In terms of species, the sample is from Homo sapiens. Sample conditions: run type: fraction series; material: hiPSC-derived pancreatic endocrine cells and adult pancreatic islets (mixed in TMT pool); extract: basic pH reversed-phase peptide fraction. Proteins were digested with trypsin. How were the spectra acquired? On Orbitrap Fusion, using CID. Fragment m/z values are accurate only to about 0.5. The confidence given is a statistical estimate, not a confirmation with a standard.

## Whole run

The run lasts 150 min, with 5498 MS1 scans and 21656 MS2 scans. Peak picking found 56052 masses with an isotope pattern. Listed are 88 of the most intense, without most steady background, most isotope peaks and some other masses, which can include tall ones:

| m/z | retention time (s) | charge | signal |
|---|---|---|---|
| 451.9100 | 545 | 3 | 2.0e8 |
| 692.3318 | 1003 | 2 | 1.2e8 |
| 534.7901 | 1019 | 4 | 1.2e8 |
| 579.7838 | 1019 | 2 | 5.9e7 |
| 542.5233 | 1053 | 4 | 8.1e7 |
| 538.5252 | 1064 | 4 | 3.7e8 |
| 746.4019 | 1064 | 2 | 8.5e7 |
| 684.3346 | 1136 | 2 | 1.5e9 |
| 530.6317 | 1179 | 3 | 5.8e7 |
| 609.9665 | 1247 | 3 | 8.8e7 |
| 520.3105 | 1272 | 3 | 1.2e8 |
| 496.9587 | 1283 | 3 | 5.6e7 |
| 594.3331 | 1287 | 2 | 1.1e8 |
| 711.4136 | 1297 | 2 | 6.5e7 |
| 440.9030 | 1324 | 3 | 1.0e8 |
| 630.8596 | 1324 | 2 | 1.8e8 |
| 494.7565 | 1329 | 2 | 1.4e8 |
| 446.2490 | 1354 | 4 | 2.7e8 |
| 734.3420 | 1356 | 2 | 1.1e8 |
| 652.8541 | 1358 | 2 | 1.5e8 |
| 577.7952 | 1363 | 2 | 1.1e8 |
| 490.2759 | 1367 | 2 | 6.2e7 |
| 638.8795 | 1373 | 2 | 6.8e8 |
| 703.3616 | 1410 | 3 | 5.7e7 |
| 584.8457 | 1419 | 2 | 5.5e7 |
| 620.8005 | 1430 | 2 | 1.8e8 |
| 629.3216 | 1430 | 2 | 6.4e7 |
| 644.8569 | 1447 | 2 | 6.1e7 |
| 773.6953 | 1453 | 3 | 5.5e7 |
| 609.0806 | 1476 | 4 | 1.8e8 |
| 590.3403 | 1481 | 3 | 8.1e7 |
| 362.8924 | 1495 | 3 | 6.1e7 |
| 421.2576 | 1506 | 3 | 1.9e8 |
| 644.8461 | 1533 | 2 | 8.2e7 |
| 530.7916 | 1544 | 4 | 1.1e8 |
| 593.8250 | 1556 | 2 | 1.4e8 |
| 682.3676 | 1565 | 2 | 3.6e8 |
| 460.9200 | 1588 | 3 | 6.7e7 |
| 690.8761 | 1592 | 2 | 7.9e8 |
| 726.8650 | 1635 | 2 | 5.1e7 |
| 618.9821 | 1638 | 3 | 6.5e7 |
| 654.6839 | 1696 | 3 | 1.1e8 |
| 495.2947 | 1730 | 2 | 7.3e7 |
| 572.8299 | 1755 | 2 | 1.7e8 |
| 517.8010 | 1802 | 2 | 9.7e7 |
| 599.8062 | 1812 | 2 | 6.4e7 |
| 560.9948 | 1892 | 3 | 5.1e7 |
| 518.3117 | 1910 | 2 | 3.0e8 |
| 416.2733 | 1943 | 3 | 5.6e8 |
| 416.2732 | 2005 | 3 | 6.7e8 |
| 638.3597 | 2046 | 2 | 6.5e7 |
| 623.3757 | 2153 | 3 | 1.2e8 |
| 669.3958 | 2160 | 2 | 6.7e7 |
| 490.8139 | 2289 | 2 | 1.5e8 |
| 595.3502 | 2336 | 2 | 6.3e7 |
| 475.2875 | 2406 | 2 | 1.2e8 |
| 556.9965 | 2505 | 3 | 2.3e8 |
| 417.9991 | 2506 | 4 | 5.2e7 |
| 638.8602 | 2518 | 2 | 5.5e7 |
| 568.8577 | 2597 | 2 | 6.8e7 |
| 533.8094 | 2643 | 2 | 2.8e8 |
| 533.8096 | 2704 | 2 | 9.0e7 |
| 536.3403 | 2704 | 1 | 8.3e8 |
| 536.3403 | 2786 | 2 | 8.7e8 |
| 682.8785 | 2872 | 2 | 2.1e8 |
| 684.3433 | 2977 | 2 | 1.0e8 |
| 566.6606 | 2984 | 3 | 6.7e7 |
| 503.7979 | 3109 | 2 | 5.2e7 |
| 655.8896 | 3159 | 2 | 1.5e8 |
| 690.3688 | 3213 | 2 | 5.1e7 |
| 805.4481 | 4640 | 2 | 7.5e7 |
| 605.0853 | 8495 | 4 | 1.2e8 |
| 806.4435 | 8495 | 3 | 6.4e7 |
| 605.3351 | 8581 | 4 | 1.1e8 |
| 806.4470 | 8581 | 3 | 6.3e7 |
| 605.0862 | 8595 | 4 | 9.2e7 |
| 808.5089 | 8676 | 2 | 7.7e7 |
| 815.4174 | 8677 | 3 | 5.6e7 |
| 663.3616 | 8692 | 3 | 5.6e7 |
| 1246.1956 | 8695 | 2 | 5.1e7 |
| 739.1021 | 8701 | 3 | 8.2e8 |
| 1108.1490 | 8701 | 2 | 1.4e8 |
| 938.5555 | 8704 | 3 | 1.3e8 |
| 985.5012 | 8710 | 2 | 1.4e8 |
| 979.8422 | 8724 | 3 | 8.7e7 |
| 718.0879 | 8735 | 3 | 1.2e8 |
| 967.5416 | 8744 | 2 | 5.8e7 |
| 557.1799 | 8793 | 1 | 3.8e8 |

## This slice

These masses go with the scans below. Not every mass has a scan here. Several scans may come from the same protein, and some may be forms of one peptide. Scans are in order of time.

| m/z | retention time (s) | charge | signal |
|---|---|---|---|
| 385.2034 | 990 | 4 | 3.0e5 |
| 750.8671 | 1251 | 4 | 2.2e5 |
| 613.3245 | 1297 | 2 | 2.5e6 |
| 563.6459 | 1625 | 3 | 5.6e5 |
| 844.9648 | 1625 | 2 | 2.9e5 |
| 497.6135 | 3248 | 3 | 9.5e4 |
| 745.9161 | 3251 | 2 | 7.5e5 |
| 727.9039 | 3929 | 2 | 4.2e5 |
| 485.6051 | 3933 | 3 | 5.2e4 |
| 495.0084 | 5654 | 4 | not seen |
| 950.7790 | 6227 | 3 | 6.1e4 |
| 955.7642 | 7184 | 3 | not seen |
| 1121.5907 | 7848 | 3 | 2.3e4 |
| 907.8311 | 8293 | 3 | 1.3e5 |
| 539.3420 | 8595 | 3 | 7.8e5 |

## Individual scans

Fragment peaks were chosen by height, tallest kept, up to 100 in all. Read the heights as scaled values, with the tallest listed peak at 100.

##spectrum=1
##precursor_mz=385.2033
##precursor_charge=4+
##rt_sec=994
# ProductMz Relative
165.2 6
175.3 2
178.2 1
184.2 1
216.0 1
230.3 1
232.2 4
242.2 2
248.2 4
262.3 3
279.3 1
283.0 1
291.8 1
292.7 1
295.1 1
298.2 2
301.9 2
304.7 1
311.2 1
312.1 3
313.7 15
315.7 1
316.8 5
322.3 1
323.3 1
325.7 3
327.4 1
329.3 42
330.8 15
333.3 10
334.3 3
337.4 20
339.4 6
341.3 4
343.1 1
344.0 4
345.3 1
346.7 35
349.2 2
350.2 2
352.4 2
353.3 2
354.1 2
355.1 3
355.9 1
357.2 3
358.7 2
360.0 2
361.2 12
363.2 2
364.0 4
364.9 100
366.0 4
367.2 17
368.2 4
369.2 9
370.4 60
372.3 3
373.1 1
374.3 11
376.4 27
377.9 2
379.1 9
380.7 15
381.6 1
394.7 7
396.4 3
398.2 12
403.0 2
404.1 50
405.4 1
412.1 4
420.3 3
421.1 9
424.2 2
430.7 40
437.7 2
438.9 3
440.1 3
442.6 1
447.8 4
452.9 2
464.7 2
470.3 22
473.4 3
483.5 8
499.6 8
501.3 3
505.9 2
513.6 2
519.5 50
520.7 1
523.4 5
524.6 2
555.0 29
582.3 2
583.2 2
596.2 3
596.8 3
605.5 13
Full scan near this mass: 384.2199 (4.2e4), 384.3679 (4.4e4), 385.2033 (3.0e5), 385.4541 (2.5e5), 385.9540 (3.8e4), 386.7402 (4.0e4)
Best candidate: [TMT6plex]-HGVHM[Oxidation]MVATPGR
Confidence in the match: 70%
Close rivals: [TMT6plex]-HGVHMM[Oxidation]VATPGR 30%
The fragments leave the site open.
From: Probable ATP-dependent RNA helicase DDX41 (DDX41, Q9UJV9)
Matched peaks, taking the likeliest candidate: {"y(2)": 232.2, "b(6)+++": 313.7, "y(3)": 329.3, "b(4)++": 330.8, "b(7)+++": 346.7, "b(1)": 367.2, "b(1) 13C": 368.2, "b(8)+++": 370.4, "b(9)+++ or b(5)++": 404.1, "y(5)": 501.3, "b(7)++": 519.5, "b(3)": 523.4, "b(8)++": 555.0, "b(9)++": 605.5}

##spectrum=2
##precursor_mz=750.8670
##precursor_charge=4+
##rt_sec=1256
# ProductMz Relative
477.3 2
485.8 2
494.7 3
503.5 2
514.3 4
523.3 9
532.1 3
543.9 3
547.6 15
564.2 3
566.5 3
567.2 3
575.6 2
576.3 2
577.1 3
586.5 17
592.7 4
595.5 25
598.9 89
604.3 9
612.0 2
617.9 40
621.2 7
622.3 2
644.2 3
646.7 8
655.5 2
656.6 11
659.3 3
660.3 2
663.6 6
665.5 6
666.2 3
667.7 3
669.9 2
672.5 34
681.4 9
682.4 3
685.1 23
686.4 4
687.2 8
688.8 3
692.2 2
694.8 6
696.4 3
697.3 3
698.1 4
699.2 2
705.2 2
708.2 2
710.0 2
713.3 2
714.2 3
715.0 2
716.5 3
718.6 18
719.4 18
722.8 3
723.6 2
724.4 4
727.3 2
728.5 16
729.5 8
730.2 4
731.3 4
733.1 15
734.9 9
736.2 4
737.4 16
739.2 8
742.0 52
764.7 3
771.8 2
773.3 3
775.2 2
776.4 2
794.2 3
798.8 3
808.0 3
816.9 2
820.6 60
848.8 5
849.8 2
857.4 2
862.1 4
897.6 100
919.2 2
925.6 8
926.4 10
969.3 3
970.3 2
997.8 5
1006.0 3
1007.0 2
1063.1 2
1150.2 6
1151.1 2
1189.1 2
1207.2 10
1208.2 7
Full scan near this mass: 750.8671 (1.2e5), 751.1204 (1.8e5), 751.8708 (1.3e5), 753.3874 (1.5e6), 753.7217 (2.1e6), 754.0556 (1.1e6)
Best candidate: [TMT6plex]-SC[Carbamidomethyl]SGPGSGSGSGPGPSSGPGAAPAADK[TMT6plex]ER
Confidence in the match: 99%
From: Ankyrin repeat- and BTB/POZ domain-containing protein 3 (ABTB3, A6QL63)
Matched peaks: {"y(15)+++": 547.6, "b(3)": 564.2, "y(17)+++": 598.9, "b(12)++ or b(4)-NH3": 604.3, "y(18)+++": 617.9, "b(4)": 621.2, "b(4) 13C": 622.3, "y(19)+++": 646.7, "y(11)++": 656.6, "b(14)-H2O++": 672.5, "b(14)++": 681.4, "y(12)++": 685.1, "b(5)": 718.6, "y(13)++": 728.5, "y(15)++": 820.6, "y(17)++": 897.6, "y(18)++": 926.4}

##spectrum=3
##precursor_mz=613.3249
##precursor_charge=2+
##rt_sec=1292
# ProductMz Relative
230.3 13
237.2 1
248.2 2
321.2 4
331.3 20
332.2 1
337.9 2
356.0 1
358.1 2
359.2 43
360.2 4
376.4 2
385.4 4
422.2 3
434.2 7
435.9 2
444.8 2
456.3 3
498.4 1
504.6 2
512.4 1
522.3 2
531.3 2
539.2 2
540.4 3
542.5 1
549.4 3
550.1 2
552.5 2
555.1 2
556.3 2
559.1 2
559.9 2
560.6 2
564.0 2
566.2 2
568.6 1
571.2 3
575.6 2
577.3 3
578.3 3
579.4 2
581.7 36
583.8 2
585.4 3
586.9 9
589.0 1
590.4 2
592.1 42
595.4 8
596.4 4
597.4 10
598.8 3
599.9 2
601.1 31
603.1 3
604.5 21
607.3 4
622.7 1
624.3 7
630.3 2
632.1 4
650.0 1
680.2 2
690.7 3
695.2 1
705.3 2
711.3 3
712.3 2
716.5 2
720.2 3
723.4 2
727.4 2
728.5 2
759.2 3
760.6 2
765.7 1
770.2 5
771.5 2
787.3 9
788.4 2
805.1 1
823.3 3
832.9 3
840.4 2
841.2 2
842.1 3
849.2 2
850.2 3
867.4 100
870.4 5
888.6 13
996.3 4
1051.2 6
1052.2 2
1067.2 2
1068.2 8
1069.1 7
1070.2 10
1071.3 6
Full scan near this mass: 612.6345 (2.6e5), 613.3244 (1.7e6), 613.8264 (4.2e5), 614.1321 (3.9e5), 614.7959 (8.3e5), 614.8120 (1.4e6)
Best candidate: [TMT6plex]-EPPAYTYR
Confidence in the match: 95%
From: Prolyl 3-hydroxylase 3 (P3H3, Q8IVL6)
Matched peaks: {"y(2)-NH3": 321.2, "a(1)": 331.3, "b(1)": 359.2, "b(1) 13C": 360.2, "y(3)-NH3": 422.2, "y(7)++": 434.2, "b(2)": 456.3, "precursor-H2O++": 604.5, "b(4)": 624.3, "b(5)": 787.3, "b(5) 13C": 788.4, "y(7)": 867.4, "b(6)-H2O": 870.4}

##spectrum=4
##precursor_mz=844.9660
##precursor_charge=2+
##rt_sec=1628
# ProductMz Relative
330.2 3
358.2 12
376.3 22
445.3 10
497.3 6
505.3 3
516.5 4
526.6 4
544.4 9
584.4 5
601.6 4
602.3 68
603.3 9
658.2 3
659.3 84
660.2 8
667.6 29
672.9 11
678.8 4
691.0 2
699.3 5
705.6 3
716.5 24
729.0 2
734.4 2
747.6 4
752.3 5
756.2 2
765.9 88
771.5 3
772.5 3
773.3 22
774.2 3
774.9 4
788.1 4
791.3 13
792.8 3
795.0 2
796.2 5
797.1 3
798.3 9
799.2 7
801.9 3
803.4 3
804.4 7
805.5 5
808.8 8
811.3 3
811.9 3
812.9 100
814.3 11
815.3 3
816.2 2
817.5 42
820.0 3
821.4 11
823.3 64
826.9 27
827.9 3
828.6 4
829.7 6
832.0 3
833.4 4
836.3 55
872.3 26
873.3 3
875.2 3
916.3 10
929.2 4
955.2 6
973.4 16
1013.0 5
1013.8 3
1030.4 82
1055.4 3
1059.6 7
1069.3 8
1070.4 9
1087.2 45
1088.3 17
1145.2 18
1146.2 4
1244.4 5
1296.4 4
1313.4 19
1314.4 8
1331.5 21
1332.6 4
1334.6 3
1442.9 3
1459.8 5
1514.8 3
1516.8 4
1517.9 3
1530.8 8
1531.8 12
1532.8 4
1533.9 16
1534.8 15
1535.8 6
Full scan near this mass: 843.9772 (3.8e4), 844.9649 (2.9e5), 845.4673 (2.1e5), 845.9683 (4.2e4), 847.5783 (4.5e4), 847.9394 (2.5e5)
Best candidate: [TMT6plex]-QSVDNVTNPEK[TMT6plex]
Confidence in the match: 99%
From: SR-related and CTD-associated factor 8 (SCAF8, Q9UPN6)
Matched peaks: {"a(1)": 330.2, "b(1) or y(1)-H2O": 358.2, "y(1)": 376.3, "b(2)": 445.3, "y(2)": 505.3, "b(3)": 544.4, "y(3)": 602.3, "y(3) 13C": 603.3, "b(4)": 659.3, "b(4) 13C": 660.2, "y(4)-NH3": 699.3, "y(4)": 716.5, "b(5)-NH3": 756.2, "b(5)": 773.3, "b(5) 13C": 774.2, "y(5)": 817.5, "precursor-H2O++": 836.3, "b(6)": 872.3, "b(6) 13C": 873.3, "y(6)": 916.3, "b(7)": 973.4, "y(7)": 1030.4, "b(8)-NH3": 1070.4, "b(8)": 1087.2, "b(8) 13C": 1088.3, "b(10)": 1313.4, "b(10) 13C": 1314.4, "y(10)": 1331.5, "y(10) 13C": 1332.6}

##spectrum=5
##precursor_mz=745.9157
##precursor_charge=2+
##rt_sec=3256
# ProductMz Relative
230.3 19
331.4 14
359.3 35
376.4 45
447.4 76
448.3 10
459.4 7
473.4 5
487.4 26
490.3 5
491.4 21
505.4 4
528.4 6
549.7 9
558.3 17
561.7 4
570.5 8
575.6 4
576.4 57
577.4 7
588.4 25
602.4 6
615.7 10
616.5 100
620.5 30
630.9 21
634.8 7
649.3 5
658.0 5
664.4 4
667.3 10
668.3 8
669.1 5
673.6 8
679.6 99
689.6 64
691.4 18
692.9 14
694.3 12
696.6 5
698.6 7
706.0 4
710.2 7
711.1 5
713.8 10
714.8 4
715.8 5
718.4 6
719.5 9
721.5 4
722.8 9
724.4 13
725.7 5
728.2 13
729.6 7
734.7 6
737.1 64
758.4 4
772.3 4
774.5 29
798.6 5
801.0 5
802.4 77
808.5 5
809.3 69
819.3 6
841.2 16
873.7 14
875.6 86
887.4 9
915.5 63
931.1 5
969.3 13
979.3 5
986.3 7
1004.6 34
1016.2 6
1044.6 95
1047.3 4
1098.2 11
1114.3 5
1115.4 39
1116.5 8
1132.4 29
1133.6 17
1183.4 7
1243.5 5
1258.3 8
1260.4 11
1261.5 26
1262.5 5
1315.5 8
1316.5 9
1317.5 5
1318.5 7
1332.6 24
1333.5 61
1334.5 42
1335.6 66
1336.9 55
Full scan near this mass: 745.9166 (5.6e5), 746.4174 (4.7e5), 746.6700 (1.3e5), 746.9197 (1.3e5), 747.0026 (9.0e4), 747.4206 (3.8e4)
Best candidate: [TMT6plex]-EQEWIEAK[TMT6plex]
Confidence in the match: 99%
From: Prolyl 3-hydroxylase 3 (P3H3, Q8IVL6)
Matched peaks: {"a(1)": 331.4, "b(1)": 359.3, "y(1)": 376.4, "y(2)": 447.4, "y(2) 13C": 448.3, "a(2)": 459.4, "b(2)": 487.4, "y(3)": 576.4, "y(3) 13C": 577.4, "a(3)": 588.4, "b(3)": 616.5, "y(4)": 689.6, "precursor-H2O++": 737.1, "a(4)": 774.5, "b(4)": 802.4, "y(5)": 875.6, "b(5)": 915.5, "y(6)": 1004.6, "b(6)": 1044.6}

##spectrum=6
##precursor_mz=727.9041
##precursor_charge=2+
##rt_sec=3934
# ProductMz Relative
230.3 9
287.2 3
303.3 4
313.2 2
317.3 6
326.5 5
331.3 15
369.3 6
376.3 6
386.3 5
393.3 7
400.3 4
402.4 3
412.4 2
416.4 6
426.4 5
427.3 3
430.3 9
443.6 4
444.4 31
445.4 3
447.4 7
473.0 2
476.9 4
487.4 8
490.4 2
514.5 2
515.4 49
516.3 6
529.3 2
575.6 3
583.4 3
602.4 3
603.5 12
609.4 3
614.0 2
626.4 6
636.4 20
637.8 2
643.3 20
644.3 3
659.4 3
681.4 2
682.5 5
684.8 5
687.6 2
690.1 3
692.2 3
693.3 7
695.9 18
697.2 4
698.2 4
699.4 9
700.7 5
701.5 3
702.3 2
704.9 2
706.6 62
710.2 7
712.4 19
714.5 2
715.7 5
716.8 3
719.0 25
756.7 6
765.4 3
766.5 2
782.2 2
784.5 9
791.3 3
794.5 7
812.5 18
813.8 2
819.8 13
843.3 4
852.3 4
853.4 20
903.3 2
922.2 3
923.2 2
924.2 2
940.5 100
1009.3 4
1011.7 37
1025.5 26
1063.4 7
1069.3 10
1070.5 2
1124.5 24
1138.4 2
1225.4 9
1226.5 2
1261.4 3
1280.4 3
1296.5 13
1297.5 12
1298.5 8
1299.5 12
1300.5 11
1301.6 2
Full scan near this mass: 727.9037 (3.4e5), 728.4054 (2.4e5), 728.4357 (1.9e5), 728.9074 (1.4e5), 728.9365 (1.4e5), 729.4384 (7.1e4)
Best candidate: [TMT6plex]-TLAPSLPC[Carbamidomethyl]PGGR
Confidence in the match: 99%
From: Armadillo repeat-containing X-linked protein 1 (ARMCX1, Q9P291)
Matched peaks: {"a(1)": 303.3, "b(1)": 331.3, "y(4)-NH3": 369.3, "y(4)": 386.3, "a(2)": 416.4, "b(2)-H2O": 426.4, "b(2)": 444.4, "b(2) 13C": 445.4, "a(3)": 487.4, "b(3)": 515.4, "b(3) 13C": 516.3, "y(5)-NH3": 529.3, "y(6)": 643.3, "y(6) 13C": 644.3, "b(5)-H2O": 681.4, "b(5)": 699.4, "precursor-H2O++": 719.0, "a(6)": 784.5, "b(6)-H2O": 794.5, "b(6)": 812.5, "y(8)": 843.3, "y(9)": 940.5, "y(10)": 1011.7, "y(11)": 1124.5}

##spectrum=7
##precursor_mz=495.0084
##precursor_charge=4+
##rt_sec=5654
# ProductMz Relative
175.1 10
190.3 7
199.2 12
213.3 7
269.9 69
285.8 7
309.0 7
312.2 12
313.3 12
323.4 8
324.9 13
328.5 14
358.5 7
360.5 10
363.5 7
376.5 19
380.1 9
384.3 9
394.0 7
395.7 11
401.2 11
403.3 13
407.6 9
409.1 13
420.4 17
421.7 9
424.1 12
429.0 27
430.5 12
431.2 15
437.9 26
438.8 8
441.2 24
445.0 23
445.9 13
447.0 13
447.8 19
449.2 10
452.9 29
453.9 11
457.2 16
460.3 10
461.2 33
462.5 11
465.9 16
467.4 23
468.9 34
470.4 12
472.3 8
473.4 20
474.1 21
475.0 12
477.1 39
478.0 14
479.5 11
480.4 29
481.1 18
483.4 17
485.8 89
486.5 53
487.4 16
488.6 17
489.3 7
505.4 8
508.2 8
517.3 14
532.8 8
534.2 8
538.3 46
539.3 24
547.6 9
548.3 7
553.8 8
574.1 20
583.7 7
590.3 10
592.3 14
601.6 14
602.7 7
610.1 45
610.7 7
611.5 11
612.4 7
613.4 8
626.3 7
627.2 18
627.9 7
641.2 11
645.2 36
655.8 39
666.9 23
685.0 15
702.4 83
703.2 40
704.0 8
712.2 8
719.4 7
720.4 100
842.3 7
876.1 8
Best candidate: [TMT6plex]-C[Carbamidomethyl]ALALWHTWAPEHR
Confidence in the match: 99%
From: Prolyl 3-hydroxylase 3 (P3H3, Q8IVL6)
Matched peaks: {"y(1)": 175.1, "y(4)++": 269.9, "y(2)": 312.2, "y(3)": 441.2, "b(2)": 461.2, "y(11)+++": 468.9, "y(8)++": 517.3, "y(4)": 538.3, "y(5)-NH3 or b(8)++": 592.3, "y(9)++": 610.1, "b(4)": 645.2, "y(10)++": 666.9, "b(9)++": 685.0, "y(11)++": 702.4, "b(10)++": 720.4}

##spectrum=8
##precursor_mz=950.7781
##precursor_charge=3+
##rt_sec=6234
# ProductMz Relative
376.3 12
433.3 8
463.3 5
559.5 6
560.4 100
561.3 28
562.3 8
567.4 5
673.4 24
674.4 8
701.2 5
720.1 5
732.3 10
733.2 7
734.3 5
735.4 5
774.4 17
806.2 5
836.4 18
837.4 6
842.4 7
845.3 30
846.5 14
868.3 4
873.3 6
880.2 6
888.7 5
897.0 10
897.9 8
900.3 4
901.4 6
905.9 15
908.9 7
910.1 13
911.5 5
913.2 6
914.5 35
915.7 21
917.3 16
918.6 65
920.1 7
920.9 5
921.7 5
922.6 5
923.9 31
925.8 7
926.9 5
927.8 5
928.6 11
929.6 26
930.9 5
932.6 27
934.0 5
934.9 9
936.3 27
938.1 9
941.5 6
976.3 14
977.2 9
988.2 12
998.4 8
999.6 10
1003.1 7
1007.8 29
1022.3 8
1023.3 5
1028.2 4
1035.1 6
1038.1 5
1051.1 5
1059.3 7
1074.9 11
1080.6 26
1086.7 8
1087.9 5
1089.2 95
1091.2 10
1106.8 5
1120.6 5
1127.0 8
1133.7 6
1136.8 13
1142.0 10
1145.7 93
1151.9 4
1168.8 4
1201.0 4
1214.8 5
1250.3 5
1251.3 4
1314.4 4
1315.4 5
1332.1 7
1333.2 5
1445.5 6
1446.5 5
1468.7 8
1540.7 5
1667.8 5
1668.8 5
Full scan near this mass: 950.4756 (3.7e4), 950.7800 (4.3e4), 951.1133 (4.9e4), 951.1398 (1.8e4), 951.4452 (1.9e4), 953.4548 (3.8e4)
Best candidate: [TMT6plex]-M[Oxidation]ANGLIMNC[Carbamidomethyl]C[Carbamidomethyl]EQC[Carbamidomethyl]GEYLPSK[TMT6plex] with an M+1 precursor
Confidence in the match: 90%
From: Zinc finger MYM-type protein 2 (ZMYM2, Q9UBW7)
Matched peaks: {"y(1)": 376.3, "y(2)": 463.3, "y(3)": 560.4, "y(3) 13C": 561.3, "y(4)": 673.4, "y(4) 13C": 674.4, "b(5)": 732.3, "y(5)": 836.4, "y(5) 13C": 837.4, "b(6)": 845.3, "b(13)++": 914.5, "b(7)": 976.3, "b(7) 13C": 977.2, "y(14)++": 1003.1, "b(15)++": 1007.8, "b(16)++": 1089.2, "b(17)++": 1145.7, "b(12)": 1667.8, "b(12) 13C": 1668.8}

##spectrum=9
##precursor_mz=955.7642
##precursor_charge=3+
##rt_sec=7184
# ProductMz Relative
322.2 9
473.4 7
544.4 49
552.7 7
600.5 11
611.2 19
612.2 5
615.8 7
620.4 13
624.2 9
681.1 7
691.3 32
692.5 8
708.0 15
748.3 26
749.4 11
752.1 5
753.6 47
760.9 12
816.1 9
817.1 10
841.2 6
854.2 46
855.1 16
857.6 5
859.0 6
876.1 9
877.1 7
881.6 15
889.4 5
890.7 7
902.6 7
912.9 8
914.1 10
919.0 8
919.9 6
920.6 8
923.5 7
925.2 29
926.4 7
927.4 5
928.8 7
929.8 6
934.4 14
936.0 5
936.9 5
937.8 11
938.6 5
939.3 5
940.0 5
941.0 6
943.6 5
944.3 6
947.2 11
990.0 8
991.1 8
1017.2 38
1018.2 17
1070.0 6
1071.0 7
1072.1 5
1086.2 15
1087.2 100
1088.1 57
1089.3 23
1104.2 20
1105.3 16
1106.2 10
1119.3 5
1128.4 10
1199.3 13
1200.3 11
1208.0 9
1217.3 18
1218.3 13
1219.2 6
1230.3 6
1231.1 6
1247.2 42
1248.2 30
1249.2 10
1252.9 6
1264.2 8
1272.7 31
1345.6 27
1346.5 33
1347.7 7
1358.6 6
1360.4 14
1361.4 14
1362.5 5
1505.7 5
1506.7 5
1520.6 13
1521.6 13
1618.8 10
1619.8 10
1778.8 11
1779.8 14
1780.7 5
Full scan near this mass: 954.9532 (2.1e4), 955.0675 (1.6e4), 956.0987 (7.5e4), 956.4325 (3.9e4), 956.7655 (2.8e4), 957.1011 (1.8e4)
Best candidate: [TMT6plex]-DQFAYYSLQC[Carbamidomethyl]LC[Carbamidomethyl]PNQHC[Carbamidomethyl]EFR
Confidence in the match: 99%
From: Zinc finger protein castor homolog 1 (CASZ1, Q86V15)
Matched peaks: {"y(2)": 322.2, "y(8)++ or y(12)-H2O+++": 544.4, "y(4)": 611.2, "y(4) 13C": 612.2, "y(9)++": 624.2, "b(4)": 691.3, "b(4) 13C": 692.5, "y(5)": 748.3, "y(5) 13C": 749.4, "b(10)++": 753.6, "y(11)++": 760.9, "b(5)": 854.2, "b(5) 13C": 855.1, "y(6)": 876.1, "y(13)++": 881.6, "y(14)++": 925.2, "b(6)": 1017.2, "b(6) 13C": 1018.2, "b(7)-H2O": 1086.2, "y(8)": 1087.2, "y(8) 13C": 1088.1, "b(7)": 1104.2, "b(7) 13C": 1105.3, "b(16)++": 1128.4, "b(17)++": 1208.0, "b(8)": 1217.3, "b(8) 13C": 1218.3, "y(9)-NH3": 1230.3, "y(9)-NH3 13C": 1231.1, "y(9)": 1247.2, "y(9) 13C": 1248.2, "b(18)++": 1272.7, "b(9)": 1345.6, "b(19)++": 1346.5, "y(10)": 1360.4, "y(10) 13C": 1361.4, "b(10)": 1505.7, "b(10) 13C": 1506.7, "y(11)": 1520.6, "y(11) 13C": 1521.6, "b(11)": 1618.8, "b(11) 13C": 1619.8, "b(12)": 1778.8, "b(12) 13C": 1779.8}

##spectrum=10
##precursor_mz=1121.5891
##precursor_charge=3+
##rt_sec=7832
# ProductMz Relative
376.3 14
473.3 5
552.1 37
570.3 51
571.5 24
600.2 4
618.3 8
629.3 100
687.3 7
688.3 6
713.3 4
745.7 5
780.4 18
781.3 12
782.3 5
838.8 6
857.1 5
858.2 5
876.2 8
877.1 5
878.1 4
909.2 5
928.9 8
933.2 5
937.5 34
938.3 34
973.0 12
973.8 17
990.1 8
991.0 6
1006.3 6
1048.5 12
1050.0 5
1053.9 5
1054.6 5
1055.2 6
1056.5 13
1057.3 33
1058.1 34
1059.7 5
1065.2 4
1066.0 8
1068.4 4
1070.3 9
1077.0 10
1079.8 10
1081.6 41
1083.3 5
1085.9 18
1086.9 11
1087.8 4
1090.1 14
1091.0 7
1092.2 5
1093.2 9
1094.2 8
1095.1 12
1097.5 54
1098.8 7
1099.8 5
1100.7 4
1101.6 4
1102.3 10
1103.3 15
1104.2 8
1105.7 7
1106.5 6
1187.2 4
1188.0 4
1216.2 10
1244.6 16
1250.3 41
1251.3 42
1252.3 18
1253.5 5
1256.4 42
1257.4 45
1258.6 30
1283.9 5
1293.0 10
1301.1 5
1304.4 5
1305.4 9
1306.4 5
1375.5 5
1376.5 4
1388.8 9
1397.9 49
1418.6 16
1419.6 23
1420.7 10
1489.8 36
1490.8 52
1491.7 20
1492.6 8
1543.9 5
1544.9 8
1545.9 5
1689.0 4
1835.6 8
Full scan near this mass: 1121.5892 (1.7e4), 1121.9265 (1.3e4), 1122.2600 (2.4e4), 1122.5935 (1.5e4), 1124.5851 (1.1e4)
Best candidate: [TMT6plex]-GPQSNYGGPYPAAPTFGSQPGPPQPLPPK[TMT6plex]
Confidence in the match: 99%
From: Protein transport protein Sec24C (SEC24C, P53992)
Matched peaks: {"y(1)": 376.3, "y(2)": 473.3, "y(8)++ or y(3)-H2O": 552.1, "y(3)": 570.3, "y(3) 13C": 571.5, "y(10)++": 629.3, "b(5)": 713.3, "y(5)": 780.4, "b(6)": 876.2, "b(6) 13C": 877.1, "y(16)-NH3++ or y(16)-H2O++": 928.9, "b(7)": 933.2, "y(16)++": 937.5, "y(17)++": 973.0, "b(18)++": 990.1, "y(19)-NH3++ or y(19)-H2O++": 1048.5, "b(19)++": 1053.9, "y(19)++": 1057.3, "b(9)-NH3": 1070.3, "b(20)++ or y(8)": 1102.3, "y(21)++": 1187.2, "y(23)++": 1244.6, "b(10)": 1250.3, "y(10)": 1256.4, "b(12)": 1418.6, "b(13)": 1489.8}

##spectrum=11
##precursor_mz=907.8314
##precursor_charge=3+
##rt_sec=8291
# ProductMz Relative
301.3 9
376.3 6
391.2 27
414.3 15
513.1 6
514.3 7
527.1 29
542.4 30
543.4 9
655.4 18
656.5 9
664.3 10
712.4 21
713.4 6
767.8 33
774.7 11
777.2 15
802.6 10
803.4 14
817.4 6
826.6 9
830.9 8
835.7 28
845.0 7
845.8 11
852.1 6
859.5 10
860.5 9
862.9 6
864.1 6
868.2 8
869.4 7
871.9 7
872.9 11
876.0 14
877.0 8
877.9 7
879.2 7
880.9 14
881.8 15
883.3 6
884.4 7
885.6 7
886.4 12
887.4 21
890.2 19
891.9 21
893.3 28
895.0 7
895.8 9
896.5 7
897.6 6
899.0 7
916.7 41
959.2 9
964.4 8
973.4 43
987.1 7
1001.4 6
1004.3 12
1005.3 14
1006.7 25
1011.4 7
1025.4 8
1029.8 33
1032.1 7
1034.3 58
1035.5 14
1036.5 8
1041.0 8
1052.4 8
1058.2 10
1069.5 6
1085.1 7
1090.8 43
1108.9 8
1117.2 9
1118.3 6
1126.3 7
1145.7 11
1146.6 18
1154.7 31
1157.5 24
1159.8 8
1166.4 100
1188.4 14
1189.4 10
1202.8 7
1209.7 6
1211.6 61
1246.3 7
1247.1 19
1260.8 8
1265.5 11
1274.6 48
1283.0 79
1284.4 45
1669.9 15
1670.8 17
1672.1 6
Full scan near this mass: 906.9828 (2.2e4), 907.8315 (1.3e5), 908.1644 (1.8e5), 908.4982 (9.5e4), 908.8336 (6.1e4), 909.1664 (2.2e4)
Best candidate: [TMT6plex]-ALQLGPSRPPTGEALNLLGTDSER
Confidence in the match: 99%
From: ATP-binding cassette sub-family C member 10 (ABCC10, Q5T3U5)
Matched peaks: {"b(1)": 301.3, "y(3)": 391.2, "b(2)": 414.3, "a(3)": 514.3, "b(8)++": 527.1, "b(3)": 542.4, "b(3) 13C": 543.4, "b(4)": 655.4, "b(4) 13C": 656.5, "y(6)": 664.3, "b(5)": 712.4, "b(5) 13C": 713.4, "b(13)++": 767.8, "y(7)": 777.2, "b(14)++": 803.4, "y(16)-H2O++": 826.6, "y(16)++": 835.7, "b(15)++": 859.5, "b(7)": 896.5, "b(16)++": 916.7, "b(17)++": 973.4, "y(9)": 1004.3, "y(19)++": 1005.3, "b(18)++": 1029.8, "y(20)++": 1034.3, "b(19)++": 1058.2, "y(21)++": 1090.8, "b(20)++": 1108.9, "y(22)-H2O++": 1145.7, "y(22)++": 1154.7, "b(21)++": 1166.4, "b(22)++": 1209.7, "y(23)++": 1211.6, "b(23)++": 1274.6, "y(16)": 1669.9, "y(16) 13C": 1670.8}

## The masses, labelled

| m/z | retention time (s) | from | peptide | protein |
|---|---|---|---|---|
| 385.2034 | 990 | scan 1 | [TMT6plex]-HGVHM[Oxidation]MVATPGR (site uncertain) | DDX41 |
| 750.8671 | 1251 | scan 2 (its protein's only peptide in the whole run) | [TMT6plex]-SC[Carbamidomethyl]SGPGSGSGSGPGPSSGPGAAPAADK[TMT6plex]ER | ABTB3 (rests on one peptide) |
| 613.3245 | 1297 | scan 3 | [TMT6plex]-EPPAYTYR | P3H3 |
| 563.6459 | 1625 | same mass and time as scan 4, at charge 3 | [TMT6plex]-QSVDNVTNPEK[TMT6plex] | SCAF8 |
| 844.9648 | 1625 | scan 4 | [TMT6plex]-QSVDNVTNPEK[TMT6plex] | SCAF8 |
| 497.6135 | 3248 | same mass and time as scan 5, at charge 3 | [TMT6plex]-EQEWIEAK[TMT6plex] | P3H3 |
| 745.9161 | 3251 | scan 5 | [TMT6plex]-EQEWIEAK[TMT6plex] | P3H3 |
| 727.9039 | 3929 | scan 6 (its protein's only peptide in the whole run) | [TMT6plex]-TLAPSLPC[Carbamidomethyl]PGGR | ARMCX1 (rests on one peptide) |
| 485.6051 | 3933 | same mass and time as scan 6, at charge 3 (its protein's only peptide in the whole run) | [TMT6plex]-TLAPSLPC[Carbamidomethyl]PGGR | ARMCX1 (rests on one peptide) |
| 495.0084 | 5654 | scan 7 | [TMT6plex]-C[Carbamidomethyl]ALALWHTWAPEHR | P3H3 |
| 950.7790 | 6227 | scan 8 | [TMT6plex]-M[Oxidation]ANGLIMNC[Carbamidomethyl]C[Carbamidomethyl]EQC[Carbamidomethyl]GEYLPSK[TMT6plex] with an M+1 precursor | ZMYM2 |
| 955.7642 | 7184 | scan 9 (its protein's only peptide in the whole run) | [TMT6plex]-DQFAYYSLQC[Carbamidomethyl]LC[Carbamidomethyl]PNQHC[Carbamidomethyl]EFR | CASZ1 (rests on one peptide) |
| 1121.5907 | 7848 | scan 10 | [TMT6plex]-GPQSNYGGPYPAAPTFGSQPGPPQPLPPK[TMT6plex] | SEC24C |
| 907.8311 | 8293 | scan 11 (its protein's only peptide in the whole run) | [TMT6plex]-ALQLGPSRPPTGEALNLLGTDSER | ABCC10 (rests on one peptide) |
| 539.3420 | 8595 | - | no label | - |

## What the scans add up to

- Scans 3, 5 and 7: 3 peptides of Prolyl 3-hydroxylase 3 (P3H3, Q8IVL6). These scans cover residues 600-607 and 667-688 of its 736 residues.